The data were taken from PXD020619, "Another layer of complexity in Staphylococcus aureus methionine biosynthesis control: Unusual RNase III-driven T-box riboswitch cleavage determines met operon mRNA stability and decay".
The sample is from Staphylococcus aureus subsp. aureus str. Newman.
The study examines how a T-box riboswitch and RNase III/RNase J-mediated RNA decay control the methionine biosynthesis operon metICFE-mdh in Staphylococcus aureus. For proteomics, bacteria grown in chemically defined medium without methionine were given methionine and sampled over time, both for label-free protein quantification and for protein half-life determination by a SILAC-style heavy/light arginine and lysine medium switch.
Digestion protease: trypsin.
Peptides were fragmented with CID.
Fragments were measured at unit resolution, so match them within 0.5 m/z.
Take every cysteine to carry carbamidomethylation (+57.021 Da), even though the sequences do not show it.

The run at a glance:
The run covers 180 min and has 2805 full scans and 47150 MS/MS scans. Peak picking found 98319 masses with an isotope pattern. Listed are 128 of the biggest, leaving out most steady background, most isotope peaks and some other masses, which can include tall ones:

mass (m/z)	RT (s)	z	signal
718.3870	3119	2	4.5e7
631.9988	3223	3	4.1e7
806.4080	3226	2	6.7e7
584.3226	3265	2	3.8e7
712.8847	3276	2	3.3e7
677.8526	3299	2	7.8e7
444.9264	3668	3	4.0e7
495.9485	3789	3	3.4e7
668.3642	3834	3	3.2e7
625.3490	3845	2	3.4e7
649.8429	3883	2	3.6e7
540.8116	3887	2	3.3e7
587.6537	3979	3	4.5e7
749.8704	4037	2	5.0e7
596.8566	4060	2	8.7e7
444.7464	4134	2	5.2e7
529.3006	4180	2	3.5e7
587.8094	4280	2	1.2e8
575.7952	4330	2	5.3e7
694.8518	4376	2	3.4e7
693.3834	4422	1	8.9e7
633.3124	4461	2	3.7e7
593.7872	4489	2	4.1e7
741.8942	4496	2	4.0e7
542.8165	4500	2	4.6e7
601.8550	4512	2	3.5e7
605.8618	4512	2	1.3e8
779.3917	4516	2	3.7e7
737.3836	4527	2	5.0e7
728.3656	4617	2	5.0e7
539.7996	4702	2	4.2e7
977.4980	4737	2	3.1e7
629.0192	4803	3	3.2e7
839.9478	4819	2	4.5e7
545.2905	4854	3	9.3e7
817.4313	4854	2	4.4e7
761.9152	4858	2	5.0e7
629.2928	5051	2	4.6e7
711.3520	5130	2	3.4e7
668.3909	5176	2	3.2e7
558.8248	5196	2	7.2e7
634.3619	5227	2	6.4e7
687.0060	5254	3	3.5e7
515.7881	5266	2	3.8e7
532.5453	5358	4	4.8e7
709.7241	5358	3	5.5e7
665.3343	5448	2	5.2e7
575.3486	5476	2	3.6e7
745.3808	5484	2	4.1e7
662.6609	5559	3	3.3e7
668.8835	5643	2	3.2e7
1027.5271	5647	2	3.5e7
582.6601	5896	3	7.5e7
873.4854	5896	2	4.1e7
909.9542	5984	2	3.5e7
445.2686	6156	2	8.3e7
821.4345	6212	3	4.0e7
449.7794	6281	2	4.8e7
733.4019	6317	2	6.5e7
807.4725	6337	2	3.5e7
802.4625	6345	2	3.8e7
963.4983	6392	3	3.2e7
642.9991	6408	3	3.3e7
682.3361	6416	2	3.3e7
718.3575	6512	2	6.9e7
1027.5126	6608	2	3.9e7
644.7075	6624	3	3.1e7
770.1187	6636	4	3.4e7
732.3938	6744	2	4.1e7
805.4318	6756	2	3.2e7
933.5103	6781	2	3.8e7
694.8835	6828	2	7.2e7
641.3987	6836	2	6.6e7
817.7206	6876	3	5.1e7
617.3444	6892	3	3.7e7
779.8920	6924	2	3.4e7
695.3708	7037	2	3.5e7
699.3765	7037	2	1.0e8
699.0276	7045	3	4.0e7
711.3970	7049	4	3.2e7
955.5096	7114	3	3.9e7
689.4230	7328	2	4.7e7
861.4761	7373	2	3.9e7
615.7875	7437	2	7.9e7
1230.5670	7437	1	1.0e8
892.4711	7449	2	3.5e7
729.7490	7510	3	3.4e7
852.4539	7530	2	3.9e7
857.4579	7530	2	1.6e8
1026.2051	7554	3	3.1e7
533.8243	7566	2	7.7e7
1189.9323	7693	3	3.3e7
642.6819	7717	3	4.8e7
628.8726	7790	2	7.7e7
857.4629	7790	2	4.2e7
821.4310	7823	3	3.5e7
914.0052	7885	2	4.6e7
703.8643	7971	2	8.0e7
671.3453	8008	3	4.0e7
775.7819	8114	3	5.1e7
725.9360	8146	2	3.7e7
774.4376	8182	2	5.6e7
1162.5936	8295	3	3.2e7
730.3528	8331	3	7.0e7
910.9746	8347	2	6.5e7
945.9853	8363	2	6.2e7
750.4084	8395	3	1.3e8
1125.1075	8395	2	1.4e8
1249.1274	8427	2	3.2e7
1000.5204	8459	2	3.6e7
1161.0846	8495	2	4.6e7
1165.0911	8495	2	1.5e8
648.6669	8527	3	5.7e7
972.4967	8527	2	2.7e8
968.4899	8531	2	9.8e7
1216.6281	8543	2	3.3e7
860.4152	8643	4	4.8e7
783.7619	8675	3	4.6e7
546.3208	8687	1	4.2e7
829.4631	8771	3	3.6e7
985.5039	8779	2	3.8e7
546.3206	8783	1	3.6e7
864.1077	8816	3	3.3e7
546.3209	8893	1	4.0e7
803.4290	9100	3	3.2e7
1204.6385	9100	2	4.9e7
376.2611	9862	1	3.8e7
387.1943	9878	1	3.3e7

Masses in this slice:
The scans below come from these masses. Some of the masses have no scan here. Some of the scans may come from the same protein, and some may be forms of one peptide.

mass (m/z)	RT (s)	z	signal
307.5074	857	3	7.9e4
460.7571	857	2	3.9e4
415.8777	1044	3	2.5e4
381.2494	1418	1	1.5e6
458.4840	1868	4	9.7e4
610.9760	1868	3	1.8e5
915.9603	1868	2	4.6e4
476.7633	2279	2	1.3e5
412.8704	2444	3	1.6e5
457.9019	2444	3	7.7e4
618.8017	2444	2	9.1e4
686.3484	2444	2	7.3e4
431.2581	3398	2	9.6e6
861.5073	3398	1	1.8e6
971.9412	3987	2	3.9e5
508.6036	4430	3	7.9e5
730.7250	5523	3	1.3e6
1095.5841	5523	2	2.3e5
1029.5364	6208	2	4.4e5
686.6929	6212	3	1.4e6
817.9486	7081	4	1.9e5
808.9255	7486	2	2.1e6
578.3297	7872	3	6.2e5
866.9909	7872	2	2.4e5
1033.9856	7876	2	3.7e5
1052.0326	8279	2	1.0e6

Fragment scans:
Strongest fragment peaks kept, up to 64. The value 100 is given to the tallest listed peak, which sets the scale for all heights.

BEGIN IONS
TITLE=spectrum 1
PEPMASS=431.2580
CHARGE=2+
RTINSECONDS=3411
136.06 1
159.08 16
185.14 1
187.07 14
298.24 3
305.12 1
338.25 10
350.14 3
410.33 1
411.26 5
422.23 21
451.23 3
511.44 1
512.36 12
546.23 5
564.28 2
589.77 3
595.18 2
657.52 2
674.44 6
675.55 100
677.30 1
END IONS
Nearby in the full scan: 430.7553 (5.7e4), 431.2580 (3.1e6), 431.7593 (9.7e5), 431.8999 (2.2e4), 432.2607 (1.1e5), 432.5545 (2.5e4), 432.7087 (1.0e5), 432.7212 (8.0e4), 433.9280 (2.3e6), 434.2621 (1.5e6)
Fragment assignments: 185.14 -> y_1 | 298.24 -> y_2 | 411.26 -> y_3 | 512.36 -> y_4 | 675.55 -> y_5 | 338.25 -> y_5^2+ | 187.07 -> b_2 | 350.14 -> b_3 | 451.23 -> b_4 | 564.28 -> b_5 | 546.23 -> b_5-H2O | 159.08 -> a_2 | 422.23 -> precursor-H2O^2+ | 136.06 -> imm(Y)
Peptide call: SVYTIIR[Label:13C(6)15N(4)] - 99%

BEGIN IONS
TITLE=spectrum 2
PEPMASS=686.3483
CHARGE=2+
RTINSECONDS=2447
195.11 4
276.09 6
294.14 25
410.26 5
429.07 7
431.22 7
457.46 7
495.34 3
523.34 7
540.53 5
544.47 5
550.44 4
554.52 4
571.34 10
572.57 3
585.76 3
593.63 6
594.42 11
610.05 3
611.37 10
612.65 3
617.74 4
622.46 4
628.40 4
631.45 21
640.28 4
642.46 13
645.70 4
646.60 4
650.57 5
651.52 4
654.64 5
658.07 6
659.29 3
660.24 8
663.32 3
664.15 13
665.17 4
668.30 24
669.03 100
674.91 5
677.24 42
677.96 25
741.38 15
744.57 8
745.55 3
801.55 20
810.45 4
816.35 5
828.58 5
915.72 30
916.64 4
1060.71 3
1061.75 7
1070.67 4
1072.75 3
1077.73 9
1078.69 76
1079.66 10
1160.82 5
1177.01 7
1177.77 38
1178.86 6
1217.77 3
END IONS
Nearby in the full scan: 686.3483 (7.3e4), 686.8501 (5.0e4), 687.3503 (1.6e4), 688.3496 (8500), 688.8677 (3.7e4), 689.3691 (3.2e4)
Fragment assignments: 544.47 -> y_5 | 631.45 -> y_6 | 744.57 -> y_7 | 801.55 -> y_8 | 915.72 -> y_9 | 1078.69 -> y_10 | 1177.77 -> y_11 | 658.07 -> y_12^2+ | 195.11 -> b_2 | 294.14 -> b_3 | 457.46 -> b_4 | 571.34 -> b_5 | 628.40 -> b_6 | 741.38 -> b_7 | 828.58 -> b_8 | 1070.67 -> b_11 | 1217.77 -> b_12 | 1060.71 -> y_10-H2O | 611.37 -> b_6-NH3 | 810.45 -> b_8-H2O | 677.24 -> precursor-H2O^2+ | 745.55 -> y_7 13C | 916.64 -> y_9 13C | 1079.66 -> y_10 13C | 1178.86 -> y_11 13C
Peptide call: GHVYNGISGGQFK[Label:13C(6)15N(2)] - 99%

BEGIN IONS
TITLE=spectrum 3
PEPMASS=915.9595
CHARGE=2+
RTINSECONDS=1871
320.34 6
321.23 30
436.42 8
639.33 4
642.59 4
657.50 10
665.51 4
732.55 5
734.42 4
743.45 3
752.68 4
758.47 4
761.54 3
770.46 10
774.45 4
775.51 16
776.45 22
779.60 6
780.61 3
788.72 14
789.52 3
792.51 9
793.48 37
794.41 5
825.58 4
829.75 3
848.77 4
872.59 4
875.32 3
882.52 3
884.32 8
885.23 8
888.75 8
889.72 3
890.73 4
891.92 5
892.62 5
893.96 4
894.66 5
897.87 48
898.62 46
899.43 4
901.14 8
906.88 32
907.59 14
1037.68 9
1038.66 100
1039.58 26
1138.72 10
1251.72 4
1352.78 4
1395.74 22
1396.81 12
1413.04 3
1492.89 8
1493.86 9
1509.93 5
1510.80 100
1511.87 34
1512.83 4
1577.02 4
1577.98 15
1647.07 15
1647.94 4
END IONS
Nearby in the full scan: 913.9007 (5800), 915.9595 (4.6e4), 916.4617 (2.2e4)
Fragment assignments: 321.23 -> y_2 | 436.42 -> y_3 | 793.48 -> y_6 | 1039.58 -> y_8 | 1138.72 -> y_9 | 1251.72 -> y_10 | 1352.78 -> y_11 | 1577.98 -> y_13 | 872.59 -> y_14^2+ | 792.51 -> b_7 | 1038.66 -> b_9 | 1395.74 -> b_12 | 1510.80 -> b_13 | 1647.07 -> b_14 | 776.45 -> y_6-NH3 | 1492.89 -> b_13-H2O | 1493.86 -> b_13-NH3 | 775.51 -> b_7-NH3 or y_6-H2O | 906.88 -> precursor-H2O^2+ | 794.41 -> y_6 13C | 1396.81 -> b_12 13C | 1511.87 -> b_13 13C | 1647.94 -> b_14 13C
Peptide call: SR[Label:13C(6)15N(4)]PQTIVMDQNDDK[Label:13C(6)15N(2)]R[Label:13C(6)15N(4)] - 99%

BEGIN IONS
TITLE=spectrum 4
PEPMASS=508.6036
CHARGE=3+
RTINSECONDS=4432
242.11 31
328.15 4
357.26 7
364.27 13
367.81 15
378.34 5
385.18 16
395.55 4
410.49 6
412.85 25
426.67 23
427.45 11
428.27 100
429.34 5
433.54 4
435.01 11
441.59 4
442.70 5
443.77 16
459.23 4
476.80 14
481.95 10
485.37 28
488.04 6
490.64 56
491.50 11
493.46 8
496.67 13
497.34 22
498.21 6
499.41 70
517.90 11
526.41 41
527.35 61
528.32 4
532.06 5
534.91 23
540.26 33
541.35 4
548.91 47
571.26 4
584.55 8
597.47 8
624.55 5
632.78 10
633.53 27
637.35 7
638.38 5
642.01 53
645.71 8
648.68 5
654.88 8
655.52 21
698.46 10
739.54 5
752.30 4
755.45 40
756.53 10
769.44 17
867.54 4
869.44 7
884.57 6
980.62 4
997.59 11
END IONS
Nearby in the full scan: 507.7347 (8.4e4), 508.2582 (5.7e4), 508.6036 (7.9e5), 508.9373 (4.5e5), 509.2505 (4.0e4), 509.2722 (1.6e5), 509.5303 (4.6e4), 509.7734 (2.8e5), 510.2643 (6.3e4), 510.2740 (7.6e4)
Fragment assignments: 242.11 -> y_2 | 357.26 -> y_3 | 428.27 -> y_4 | 527.35 -> y_5 | 655.52 -> y_6 | 328.15 -> y_6^2+ | 769.44 -> y_7 | 385.18 -> y_7^2+ | 624.55 -> y_11^2+ | 755.45 -> b_6 | 378.34 -> b_6^2+ | 869.44 -> b_7 | 997.59 -> b_8 | 499.41 -> b_8^2+ | 548.91 -> b_9^2+ | 584.55 -> b_10^2+ | 642.01 -> b_11^2+ | 637.35 -> y_6-H2O | 429.34 -> y_4 13C | 528.32 -> y_5 13C | 756.53 -> b_6 13C
Peptide call: LYHDLLNQVADSK[Label:13C(6)15N(2)] - 99%

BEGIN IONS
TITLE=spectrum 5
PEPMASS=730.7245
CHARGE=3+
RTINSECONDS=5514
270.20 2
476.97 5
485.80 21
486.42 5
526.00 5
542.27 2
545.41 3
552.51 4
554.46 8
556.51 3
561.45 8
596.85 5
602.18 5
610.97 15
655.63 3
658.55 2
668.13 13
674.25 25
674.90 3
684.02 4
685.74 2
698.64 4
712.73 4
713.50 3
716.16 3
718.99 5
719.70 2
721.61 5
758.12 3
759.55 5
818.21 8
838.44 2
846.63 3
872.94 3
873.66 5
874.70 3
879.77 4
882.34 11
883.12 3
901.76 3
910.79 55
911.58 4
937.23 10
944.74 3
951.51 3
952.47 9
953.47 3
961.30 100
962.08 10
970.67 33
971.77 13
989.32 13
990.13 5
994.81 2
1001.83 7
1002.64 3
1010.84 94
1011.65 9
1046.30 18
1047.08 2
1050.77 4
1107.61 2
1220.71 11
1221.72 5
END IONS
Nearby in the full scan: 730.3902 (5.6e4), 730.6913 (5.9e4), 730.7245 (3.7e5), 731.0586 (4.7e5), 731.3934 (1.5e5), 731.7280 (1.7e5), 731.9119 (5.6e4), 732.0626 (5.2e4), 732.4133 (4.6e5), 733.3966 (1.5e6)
Fragment assignments: 545.41 -> y_5 | 658.55 -> y_6 | 759.55 -> y_7 | 873.66 -> y_8 | 970.67 -> y_9 | 485.80 -> y_9^2+ | 655.63 -> y_12^2+ | 684.02 -> y_13^2+ | 818.21 -> y_15^2+ | 882.34 -> y_16^2+ | 910.79 -> y_17^2+ | 961.30 -> y_18^2+ | 1010.84 -> y_19^2+ | 674.25 -> y_19^3+ | 1046.30 -> y_20^2+ | 270.20 -> b_3 | 556.51 -> b_6 | 1107.61 -> b_11 | 554.46 -> b_11^2+ | 1220.71 -> b_12 | 610.97 -> b_12^2+ | 874.70 -> y_8 13C | 971.77 -> y_9 13C | 1221.72 -> b_12 13C
Peptide call: VAVTGQMHGPELPNTIEVLGK - 99%

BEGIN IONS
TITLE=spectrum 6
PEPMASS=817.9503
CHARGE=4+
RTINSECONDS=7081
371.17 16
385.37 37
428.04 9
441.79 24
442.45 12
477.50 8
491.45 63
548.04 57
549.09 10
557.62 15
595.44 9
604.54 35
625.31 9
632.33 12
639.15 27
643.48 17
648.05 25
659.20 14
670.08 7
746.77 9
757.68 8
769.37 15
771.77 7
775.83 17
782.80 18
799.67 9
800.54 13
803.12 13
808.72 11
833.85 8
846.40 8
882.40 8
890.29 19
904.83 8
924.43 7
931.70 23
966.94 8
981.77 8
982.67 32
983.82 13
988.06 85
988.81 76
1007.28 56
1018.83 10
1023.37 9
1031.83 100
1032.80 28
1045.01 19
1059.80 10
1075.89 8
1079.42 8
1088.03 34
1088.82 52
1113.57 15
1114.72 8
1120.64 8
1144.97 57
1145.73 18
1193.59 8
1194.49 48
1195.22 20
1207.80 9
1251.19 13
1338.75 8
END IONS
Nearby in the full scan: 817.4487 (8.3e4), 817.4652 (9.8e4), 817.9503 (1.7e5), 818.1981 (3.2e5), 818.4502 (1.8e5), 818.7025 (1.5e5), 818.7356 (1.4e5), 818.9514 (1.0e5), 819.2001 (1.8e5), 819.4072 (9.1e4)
Fragment assignments: 643.48 -> y_5 | 982.67 -> y_8 | 833.85 -> y_14^2+ | 890.29 -> y_15^2+ | 988.06 -> y_17^2+ | 659.20 -> y_17^3+ | 1031.83 -> y_18^2+ | 1088.03 -> y_19^2+ | 1144.97 -> y_20^2+ | 1194.49 -> y_21^2+ | 1007.28 -> y_27^3+ | 632.33 -> b_6 | 769.37 -> b_7 | 385.37 -> b_7^2+ | 882.40 -> b_8 | 441.79 -> b_8^2+ | 981.77 -> b_9 | 491.45 -> b_9^2+ | 548.04 -> b_10^2+ | 1207.80 -> b_11 | 604.54 -> b_11^2+ | 648.05 -> b_12^2+ | 1075.89 -> b_20^2+ | 1338.75 -> y_24-H2O^2+ | 625.31 -> y_5-H2O or b_18-H2O^3+ | 983.82 -> y_8 13C
Peptide call: HIVQPGHIVLISPVLDATMQHPEIPDYLK[Label:13C(6)15N(2)] - 99%

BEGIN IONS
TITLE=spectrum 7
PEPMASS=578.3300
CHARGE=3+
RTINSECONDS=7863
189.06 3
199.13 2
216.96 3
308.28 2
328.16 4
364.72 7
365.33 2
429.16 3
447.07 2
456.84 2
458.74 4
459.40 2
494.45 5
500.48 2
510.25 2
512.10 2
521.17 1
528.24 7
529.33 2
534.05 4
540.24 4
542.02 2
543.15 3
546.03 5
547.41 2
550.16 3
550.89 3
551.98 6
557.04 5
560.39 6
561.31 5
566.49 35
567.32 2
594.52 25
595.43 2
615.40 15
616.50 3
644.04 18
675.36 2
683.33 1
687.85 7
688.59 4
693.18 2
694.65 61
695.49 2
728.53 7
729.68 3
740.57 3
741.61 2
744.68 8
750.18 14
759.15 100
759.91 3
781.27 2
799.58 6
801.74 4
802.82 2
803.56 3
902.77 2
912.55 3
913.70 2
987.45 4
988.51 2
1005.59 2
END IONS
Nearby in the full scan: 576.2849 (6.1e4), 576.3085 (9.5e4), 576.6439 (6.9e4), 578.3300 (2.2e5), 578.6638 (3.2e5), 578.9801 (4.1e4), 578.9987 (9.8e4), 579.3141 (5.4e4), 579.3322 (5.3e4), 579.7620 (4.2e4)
Fragment assignments: 615.40 -> y_5 | 728.53 -> y_6 | 799.58 -> y_7 | 912.55 -> y_8 | 456.84 -> y_8^2+ | 594.52 -> y_10^2+ | 644.04 -> y_11^2+ | 694.65 -> y_12^2+ | 759.15 -> y_13^2+ | 216.96 -> b_2 | 447.07 -> b_4 | 1005.59 -> b_9 | 750.18 -> y_13-H2O^2+ | 199.13 -> b_2-H2O | 328.16 -> b_3-H2O | 429.16 -> b_4-H2O | 528.24 -> b_5-H2O | 189.06 -> a_2 | 529.33 -> b_5-H2O 13C | 616.50 -> y_5 13C | 729.68 -> y_6 13C | 913.70 -> y_8 13C
Peptide call: DTETVFQLALPHLIK[Label:13C(6)15N(2)] - 99%

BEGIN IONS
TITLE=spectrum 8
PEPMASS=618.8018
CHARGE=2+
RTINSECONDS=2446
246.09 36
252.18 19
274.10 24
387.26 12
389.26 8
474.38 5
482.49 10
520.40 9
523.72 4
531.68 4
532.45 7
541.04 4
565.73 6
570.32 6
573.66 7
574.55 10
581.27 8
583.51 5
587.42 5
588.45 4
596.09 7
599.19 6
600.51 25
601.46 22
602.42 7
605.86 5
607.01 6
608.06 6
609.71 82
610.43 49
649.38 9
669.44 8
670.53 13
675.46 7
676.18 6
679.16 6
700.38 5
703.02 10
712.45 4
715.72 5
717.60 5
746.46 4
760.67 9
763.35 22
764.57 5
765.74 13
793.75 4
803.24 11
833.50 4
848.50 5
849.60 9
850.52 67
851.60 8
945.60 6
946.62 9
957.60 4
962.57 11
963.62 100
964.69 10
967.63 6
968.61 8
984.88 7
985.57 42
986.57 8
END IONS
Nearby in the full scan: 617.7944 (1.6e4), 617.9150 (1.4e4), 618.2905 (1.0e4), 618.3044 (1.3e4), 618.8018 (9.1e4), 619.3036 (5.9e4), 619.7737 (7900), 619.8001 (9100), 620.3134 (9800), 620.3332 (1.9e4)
Fragment assignments: 252.18 -> y_2 | 389.26 -> y_3 | 520.40 -> y_4 | 649.38 -> y_5 | 763.35 -> y_6 | 850.52 -> y_7 | 963.62 -> y_8 | 482.49 -> y_8^2+ | 274.10 -> b_2 | 387.26 -> b_3 | 474.38 -> b_4 | 848.50 -> b_7 | 985.57 -> b_8 | 746.46 -> y_6-NH3 | 833.50 -> y_7-NH3 | 945.60 -> y_8-H2O | 570.32 -> b_5-H2O | 700.38 -> b_6-NH3 | 246.09 -> a_2 | 609.71 -> precursor-H2O^2+ | 851.60 -> y_7 13C | 964.69 -> y_8 13C | 986.57 -> b_8 13C
Peptide call: CILSNEMHPK[Label:13C(6)15N(2)] - 99%

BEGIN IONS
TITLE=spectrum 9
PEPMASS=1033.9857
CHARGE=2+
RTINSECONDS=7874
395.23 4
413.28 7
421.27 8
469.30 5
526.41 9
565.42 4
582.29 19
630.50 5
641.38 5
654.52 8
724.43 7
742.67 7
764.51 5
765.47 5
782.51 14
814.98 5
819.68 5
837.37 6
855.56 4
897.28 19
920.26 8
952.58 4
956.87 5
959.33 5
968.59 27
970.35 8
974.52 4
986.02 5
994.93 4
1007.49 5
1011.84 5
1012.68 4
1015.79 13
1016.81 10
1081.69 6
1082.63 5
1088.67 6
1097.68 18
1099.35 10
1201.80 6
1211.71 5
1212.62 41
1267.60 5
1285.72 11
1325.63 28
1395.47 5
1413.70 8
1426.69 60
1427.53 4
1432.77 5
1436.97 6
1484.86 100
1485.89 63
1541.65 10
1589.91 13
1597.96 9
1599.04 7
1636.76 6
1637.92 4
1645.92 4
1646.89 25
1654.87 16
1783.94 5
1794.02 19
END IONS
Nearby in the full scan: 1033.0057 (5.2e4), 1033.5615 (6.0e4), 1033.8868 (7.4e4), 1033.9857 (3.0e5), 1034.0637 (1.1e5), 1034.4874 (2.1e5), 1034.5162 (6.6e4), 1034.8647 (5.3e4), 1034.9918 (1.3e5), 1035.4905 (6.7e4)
Fragment assignments: 413.28 -> y_3 | 526.41 -> y_4 | 654.52 -> y_5 | 782.51 -> y_6 | 968.59 -> y_7 | 1097.68 -> y_8 | 1212.62 -> y_9 | 1325.63 -> y_10 | 1426.69 -> y_11 | 1589.91 -> y_12 | 1646.89 -> y_13 | 1794.02 -> y_14 | 421.27 -> b_3 | 641.38 -> b_5 | 855.56 -> b_7 | 970.35 -> b_8 | 1099.35 -> b_9 | 1285.72 -> b_10 | 1413.70 -> b_11 | 1541.65 -> b_12 | 1654.87 -> b_13 | 1783.94 -> b_14 | 395.23 -> y_3-H2O | 764.51 -> y_6-H2O | 724.43 -> b_6-H2O | 837.37 -> b_7-H2O | 952.58 -> b_8-H2O | 1081.69 -> b_9-H2O | 1267.60 -> b_10-H2O | 1636.76 -> b_13-H2O | 1082.63 -> b_9-H2O 13C | 1427.53 -> y_11 13C
Peptide call: CLFGYTLDEWQQIEEK[Label:13C(6)15N(2)] - 99%

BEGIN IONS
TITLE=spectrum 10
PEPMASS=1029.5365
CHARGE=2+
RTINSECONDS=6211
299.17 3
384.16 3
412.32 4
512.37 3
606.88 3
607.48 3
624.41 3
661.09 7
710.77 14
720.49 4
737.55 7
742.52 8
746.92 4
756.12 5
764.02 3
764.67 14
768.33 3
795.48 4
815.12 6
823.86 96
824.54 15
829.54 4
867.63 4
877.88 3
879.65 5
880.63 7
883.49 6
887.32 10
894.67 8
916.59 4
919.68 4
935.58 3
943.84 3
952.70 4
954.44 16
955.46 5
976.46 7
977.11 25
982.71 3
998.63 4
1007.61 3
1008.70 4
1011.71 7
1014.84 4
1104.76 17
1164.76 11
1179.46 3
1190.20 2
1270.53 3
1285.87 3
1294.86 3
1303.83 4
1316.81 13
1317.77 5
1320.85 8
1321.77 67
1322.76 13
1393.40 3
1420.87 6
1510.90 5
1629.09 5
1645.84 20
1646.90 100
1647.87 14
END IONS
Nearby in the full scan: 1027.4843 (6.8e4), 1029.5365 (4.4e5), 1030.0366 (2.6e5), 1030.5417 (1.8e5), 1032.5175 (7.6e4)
Fragment assignments: 764.67 -> y_6 | 879.65 -> y_7 | 1008.70 -> y_8 | 1321.77 -> y_11 | 1420.87 -> y_12 | 710.77 -> y_12^2+ | 1646.90 -> y_14 | 823.86 -> y_14^2+ | 880.63 -> y_15^2+ | 299.17 -> b_3 | 412.32 -> b_4 | 737.55 -> b_7 | 1294.86 -> b_12 | 1303.83 -> y_11-H2O | 720.49 -> b_7-NH3 | 1322.76 -> y_11 13C | 1647.87 -> y_14 13C
Peptide call: ANLIPEVPSEEDLSWGR[Label:13C(6)15N(4)]K[Label:13C(6)15N(2)] - 90%

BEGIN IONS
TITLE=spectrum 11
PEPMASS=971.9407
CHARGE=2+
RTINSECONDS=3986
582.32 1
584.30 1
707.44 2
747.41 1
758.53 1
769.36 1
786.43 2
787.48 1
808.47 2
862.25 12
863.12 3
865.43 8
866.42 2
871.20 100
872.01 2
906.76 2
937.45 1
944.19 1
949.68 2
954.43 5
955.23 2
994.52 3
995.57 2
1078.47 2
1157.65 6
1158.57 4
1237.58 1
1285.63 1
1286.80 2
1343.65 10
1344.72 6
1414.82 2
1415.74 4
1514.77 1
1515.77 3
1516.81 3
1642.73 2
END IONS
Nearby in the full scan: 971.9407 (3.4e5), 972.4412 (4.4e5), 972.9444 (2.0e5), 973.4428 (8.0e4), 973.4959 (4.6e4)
Fragment assignments: 707.44 -> y_5 | 808.47 -> y_6 | 865.43 -> y_7 | 994.52 -> y_8 | 1157.65 -> y_9 | 1286.80 -> y_10 | 1343.65 -> y_11 | 1515.77 -> y_13 | 871.20 -> y_15^2+ | 906.76 -> y_16^2+ | 786.43 -> b_8 | 862.25 -> y_15-H2O^2+ | 582.32 -> b_6-H2O | 787.48 -> b_8 13C | 866.42 -> y_7 13C | 995.57 -> y_8 13C | 1158.57 -> y_9 13C | 1344.72 -> y_11 13C | 1516.81 -> y_13 13C
Peptide call: MAPQTAGEYEGTNYQFK[Label:13C(6)15N(2)] - 99%

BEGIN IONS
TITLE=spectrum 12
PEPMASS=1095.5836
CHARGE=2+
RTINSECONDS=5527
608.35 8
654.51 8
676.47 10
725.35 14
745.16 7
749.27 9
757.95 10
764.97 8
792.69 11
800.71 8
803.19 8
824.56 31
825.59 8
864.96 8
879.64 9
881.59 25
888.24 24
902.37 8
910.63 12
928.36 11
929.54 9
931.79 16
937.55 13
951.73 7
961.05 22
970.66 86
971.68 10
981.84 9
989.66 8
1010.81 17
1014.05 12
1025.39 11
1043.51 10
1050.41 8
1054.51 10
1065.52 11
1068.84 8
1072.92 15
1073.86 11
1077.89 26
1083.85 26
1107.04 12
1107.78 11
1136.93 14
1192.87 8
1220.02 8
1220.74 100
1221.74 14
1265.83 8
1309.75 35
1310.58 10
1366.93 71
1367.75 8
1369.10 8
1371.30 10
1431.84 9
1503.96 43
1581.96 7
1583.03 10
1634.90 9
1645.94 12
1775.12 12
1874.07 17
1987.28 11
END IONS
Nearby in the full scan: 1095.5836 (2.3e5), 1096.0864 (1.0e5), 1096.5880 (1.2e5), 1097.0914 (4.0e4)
The same neutral mass as scan 5, at another charge and at about the same time. Shared peaks include scan 5's b_11, b_12, y_9, y_17^2+, y_18^2+ and y_19^2+.
Fragment assignments: 970.66 -> y_9 | 1083.85 -> y_10 | 1309.75 -> y_12 | 1366.93 -> y_13 | 1503.96 -> y_14 | 1634.90 -> y_15 | 910.63 -> y_17^2+ | 961.05 -> y_18^2+ | 1010.81 -> y_19^2+ | 824.56 -> b_8 | 881.59 -> b_9 | 1107.78 -> b_11 | 1220.74 -> b_12 | 1431.84 -> b_14 | 1645.94 -> b_16 | 1775.12 -> b_17 | 888.24 -> b_17^2+ | 1874.07 -> b_18 | 1987.28 -> b_19 | 1192.87 -> a_12 | 825.59 -> b_8 13C | 971.68 -> y_9 13C | 1221.74 -> b_12 13C | 1310.58 -> y_12 13C | 1367.75 -> y_13 13C
Peptide call: VAVTGQMHGPELPNTIEVLGK - 99%

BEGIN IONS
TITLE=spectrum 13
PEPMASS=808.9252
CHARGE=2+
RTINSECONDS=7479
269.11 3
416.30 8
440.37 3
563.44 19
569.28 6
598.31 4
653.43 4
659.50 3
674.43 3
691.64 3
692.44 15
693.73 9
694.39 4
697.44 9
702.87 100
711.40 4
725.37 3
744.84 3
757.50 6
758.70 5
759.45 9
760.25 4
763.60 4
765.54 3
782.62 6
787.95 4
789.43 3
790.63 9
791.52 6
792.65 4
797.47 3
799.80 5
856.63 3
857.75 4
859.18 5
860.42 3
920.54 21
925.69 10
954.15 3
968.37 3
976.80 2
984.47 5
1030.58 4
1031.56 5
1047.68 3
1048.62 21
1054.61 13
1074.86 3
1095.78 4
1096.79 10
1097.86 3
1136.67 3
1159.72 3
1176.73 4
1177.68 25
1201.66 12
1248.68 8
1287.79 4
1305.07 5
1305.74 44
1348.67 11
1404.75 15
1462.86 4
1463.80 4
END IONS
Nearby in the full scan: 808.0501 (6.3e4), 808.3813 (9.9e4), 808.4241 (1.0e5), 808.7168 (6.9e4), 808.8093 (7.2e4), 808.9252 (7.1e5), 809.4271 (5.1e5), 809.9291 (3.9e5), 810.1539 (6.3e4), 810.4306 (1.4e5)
Fragment assignments: 269.11 -> y_2 | 416.30 -> y_3 | 563.44 -> y_4 | 692.44 -> y_5 | 920.54 -> y_7 | 1048.62 -> y_8 | 1177.68 -> y_9 | 1248.68 -> y_10 | 1305.74 -> y_11 | 653.43 -> y_11^2+ | 1404.75 -> y_12 | 702.87 -> y_12^2+ | 759.45 -> y_13^2+ | 440.37 -> b_5 | 569.28 -> b_6 | 697.44 -> b_7 | 925.69 -> b_9 | 1054.61 -> b_10 | 1201.66 -> b_11 | 1348.67 -> b_12 | 1462.86 -> b_13 | 674.43 -> y_5-H2O | 789.43 -> y_6-H2O | 1030.58 -> y_8-H2O | 1031.56 -> y_8-NH3 | 1159.72 -> y_9-H2O | 782.62 -> a_8 | 1463.80 -> b_13 13C
Peptide call: VLVGAEQLDEFFNK[Label:13C(6)15N(2)] - 99%

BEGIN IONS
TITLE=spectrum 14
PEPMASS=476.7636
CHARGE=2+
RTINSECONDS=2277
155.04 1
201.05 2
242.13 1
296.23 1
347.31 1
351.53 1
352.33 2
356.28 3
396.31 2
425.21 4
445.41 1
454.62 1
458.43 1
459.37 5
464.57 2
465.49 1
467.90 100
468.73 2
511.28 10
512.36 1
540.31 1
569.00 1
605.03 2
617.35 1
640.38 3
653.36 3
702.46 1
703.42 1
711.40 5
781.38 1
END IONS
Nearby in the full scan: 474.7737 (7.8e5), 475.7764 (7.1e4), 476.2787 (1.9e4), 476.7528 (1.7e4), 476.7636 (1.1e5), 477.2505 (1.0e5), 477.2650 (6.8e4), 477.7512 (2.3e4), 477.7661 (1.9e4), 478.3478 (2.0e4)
Fragment assignments: 396.31 -> y_3 | 511.28 -> y_4 | 640.38 -> y_5 | 711.40 -> y_6 | 356.28 -> y_6^2+ | 425.21 -> b_4-NH3 | 653.36 -> b_6-NH3 | 467.90 -> precursor-H2O^2+ | 512.36 -> y_4 13C
Peptide call: QLAEDLQK[Label:13C(6)15N(2)] - 99%

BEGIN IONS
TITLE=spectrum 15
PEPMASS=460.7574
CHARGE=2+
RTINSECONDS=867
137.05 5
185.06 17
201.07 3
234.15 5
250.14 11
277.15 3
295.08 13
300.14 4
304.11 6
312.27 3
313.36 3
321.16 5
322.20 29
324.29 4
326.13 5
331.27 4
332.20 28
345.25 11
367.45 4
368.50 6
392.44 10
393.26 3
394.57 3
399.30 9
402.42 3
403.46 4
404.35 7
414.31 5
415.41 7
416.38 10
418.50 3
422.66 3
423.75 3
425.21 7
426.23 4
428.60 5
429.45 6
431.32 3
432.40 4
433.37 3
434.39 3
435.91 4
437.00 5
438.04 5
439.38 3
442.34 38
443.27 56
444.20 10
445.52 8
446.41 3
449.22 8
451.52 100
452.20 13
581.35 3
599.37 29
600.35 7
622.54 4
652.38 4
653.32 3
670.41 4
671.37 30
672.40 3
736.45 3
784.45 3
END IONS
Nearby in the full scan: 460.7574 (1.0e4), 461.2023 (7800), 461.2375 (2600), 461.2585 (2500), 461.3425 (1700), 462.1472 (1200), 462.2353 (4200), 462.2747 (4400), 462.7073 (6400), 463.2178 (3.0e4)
Fragment assignments: 185.06 -> y_1 | 322.20 -> y_2 | 671.37 -> y_5 | 250.14 -> b_2 | 599.37 -> b_5 | 736.45 -> b_6 | 581.35 -> b_5-H2O | 451.52 -> precursor-H2O^2+ | 672.40 -> y_5 13C
Peptide call: LK[Label:13C(6)15N(2)]AYDHR[Label:13C(6)15N(4)] - 99%

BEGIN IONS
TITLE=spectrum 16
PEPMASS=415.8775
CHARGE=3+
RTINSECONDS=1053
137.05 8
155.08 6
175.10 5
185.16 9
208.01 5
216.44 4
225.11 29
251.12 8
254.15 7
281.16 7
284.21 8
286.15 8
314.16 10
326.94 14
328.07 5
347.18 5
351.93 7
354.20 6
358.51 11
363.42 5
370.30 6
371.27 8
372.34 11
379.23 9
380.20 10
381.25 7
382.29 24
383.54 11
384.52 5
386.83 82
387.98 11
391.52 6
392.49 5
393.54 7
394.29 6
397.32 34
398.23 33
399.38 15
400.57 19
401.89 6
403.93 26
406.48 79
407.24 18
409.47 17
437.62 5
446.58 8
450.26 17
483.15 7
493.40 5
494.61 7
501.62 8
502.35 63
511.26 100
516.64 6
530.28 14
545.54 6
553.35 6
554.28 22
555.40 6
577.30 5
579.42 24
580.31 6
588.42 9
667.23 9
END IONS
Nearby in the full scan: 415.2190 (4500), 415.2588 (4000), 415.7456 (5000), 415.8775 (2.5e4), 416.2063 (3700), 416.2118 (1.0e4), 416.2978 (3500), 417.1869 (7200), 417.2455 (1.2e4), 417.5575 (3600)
Fragment assignments: 185.16 -> y_1 | 314.16 -> y_2 | 450.26 -> y_3 | 579.42 -> y_4 | 382.29 -> y_6^2+ | 511.26 -> y_8^2+ | 386.83 -> y_9^3+ | 225.11 -> b_2 | 354.20 -> b_3 | 483.15 -> b_4 | 554.28 -> b_5 | 667.23 -> b_6 | 502.35 -> y_8-H2O^2+ | 555.40 -> b_5 13C | 580.31 -> y_4 13C
Peptide call: SHEEALEK[Label:13C(6)15N(2)]ER[Label:13C(6)15N(4)] - 99%

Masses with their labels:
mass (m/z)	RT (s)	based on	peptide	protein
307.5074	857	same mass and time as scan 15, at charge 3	LK[Label:13C(6)15N(2)]AYDHR[Label:13C(6)15N(4)]	rpsJ
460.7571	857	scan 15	LK[Label:13C(6)15N(2)]AYDHR[Label:13C(6)15N(4)]	rpsJ
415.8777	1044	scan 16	SHEEALEK[Label:13C(6)15N(2)]ER[Label:13C(6)15N(4)]	NERD domain-containing protein (A0A0H3K8W5)
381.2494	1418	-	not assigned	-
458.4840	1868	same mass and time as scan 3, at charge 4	SR[Label:13C(6)15N(4)]PQTIVMDQNDDK[Label:13C(6)15N(2)]R[Label:13C(6)15N(4)]	NERD domain-containing protein (A0A0H3K8W5)
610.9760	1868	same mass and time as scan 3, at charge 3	SR[Label:13C(6)15N(4)]PQTIVMDQNDDK[Label:13C(6)15N(2)]R[Label:13C(6)15N(4)]	NERD domain-containing protein (A0A0H3K8W5)
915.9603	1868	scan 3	SR[Label:13C(6)15N(4)]PQTIVMDQNDDK[Label:13C(6)15N(2)]R[Label:13C(6)15N(4)]	NERD domain-containing protein (A0A0H3K8W5)
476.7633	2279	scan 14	QLAEDLQK[Label:13C(6)15N(2)]	NERD domain-containing protein (A0A0H3K8W5)
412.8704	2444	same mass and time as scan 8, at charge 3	CILSNEMHPK[Label:13C(6)15N(2)]	ylxR
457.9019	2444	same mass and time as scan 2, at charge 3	GHVYNGISGGQFK[Label:13C(6)15N(2)]	NERD domain-containing protein (A0A0H3K8W5)
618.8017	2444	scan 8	CILSNEMHPK[Label:13C(6)15N(2)]	ylxR
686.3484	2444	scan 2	GHVYNGISGGQFK[Label:13C(6)15N(2)]	NERD domain-containing protein (A0A0H3K8W5)
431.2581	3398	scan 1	SVYTIIR[Label:13C(6)15N(4)]	rpsJ
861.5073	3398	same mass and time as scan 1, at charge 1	SVYTIIR[Label:13C(6)15N(4)]	rpsJ
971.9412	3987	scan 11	MAPQTAGEYEGTNYQFK[Label:13C(6)15N(2)]	Uncharacterized protein (A0A0H3KAH3)
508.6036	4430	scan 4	LYHDLLNQVADSK[Label:13C(6)15N(2)]	Uncharacterized protein (A0A0H3KAH3)
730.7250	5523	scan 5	VAVTGQMHGPELPNTIEVLGK	gltX
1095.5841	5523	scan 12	VAVTGQMHGPELPNTIEVLGK	gltX
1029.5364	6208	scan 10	ANLIPEVPSEEDLSWGR[Label:13C(6)15N(4)]K[Label:13C(6)15N(2)]	gltX
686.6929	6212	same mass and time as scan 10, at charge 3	ANLIPEVPSEEDLSWGR[Label:13C(6)15N(4)]K[Label:13C(6)15N(2)]	gltX
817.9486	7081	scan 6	HIVQPGHIVLISPVLDATMQHPEIPDYLK[Label:13C(6)15N(2)]	Uncharacterized protein (A0A0H3KAH3)
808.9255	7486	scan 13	VLVGAEQLDEFFNK[Label:13C(6)15N(2)]	NERD domain-containing protein (A0A0H3K8W5)
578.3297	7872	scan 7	DTETVFQLALPHLIK[Label:13C(6)15N(2)]	gltX
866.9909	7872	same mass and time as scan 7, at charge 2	DTETVFQLALPHLIK[Label:13C(6)15N(2)]	gltX
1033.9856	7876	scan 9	CLFGYTLDEWQQIEEK[Label:13C(6)15N(2)]	mraZ
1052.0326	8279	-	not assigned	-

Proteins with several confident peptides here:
- Scans 1 and 15: 2 peptides of Small ribosomal subunit protein uS10 (rpsJ, A6QJ93). These scans cover residues 10-16 and 47-53 of its 102 residues.
- Scans 2, 3, 13, 14 and 16: 5 peptides of NERD domain-containing protein (NWMN_1679, A0A0H3K8W5). These scans cover residues 53-62, 163-175, 192-206, 222-229 and 264-277 of its 302 residues.
- Scans 4, 6 and 11: 3 peptides of Uncharacterized protein (NWMN_2434, A0A0H3KAH3). These scans cover residues 59-75, 156-168 and 193-221 of its 322 residues.
- Scans 5, 7, 10 and 12: 3 peptides of Glutamate--tRNA ligase (gltX, A6QEI0). These scans cover residues 333-365 and 453-473 of its 484 residues.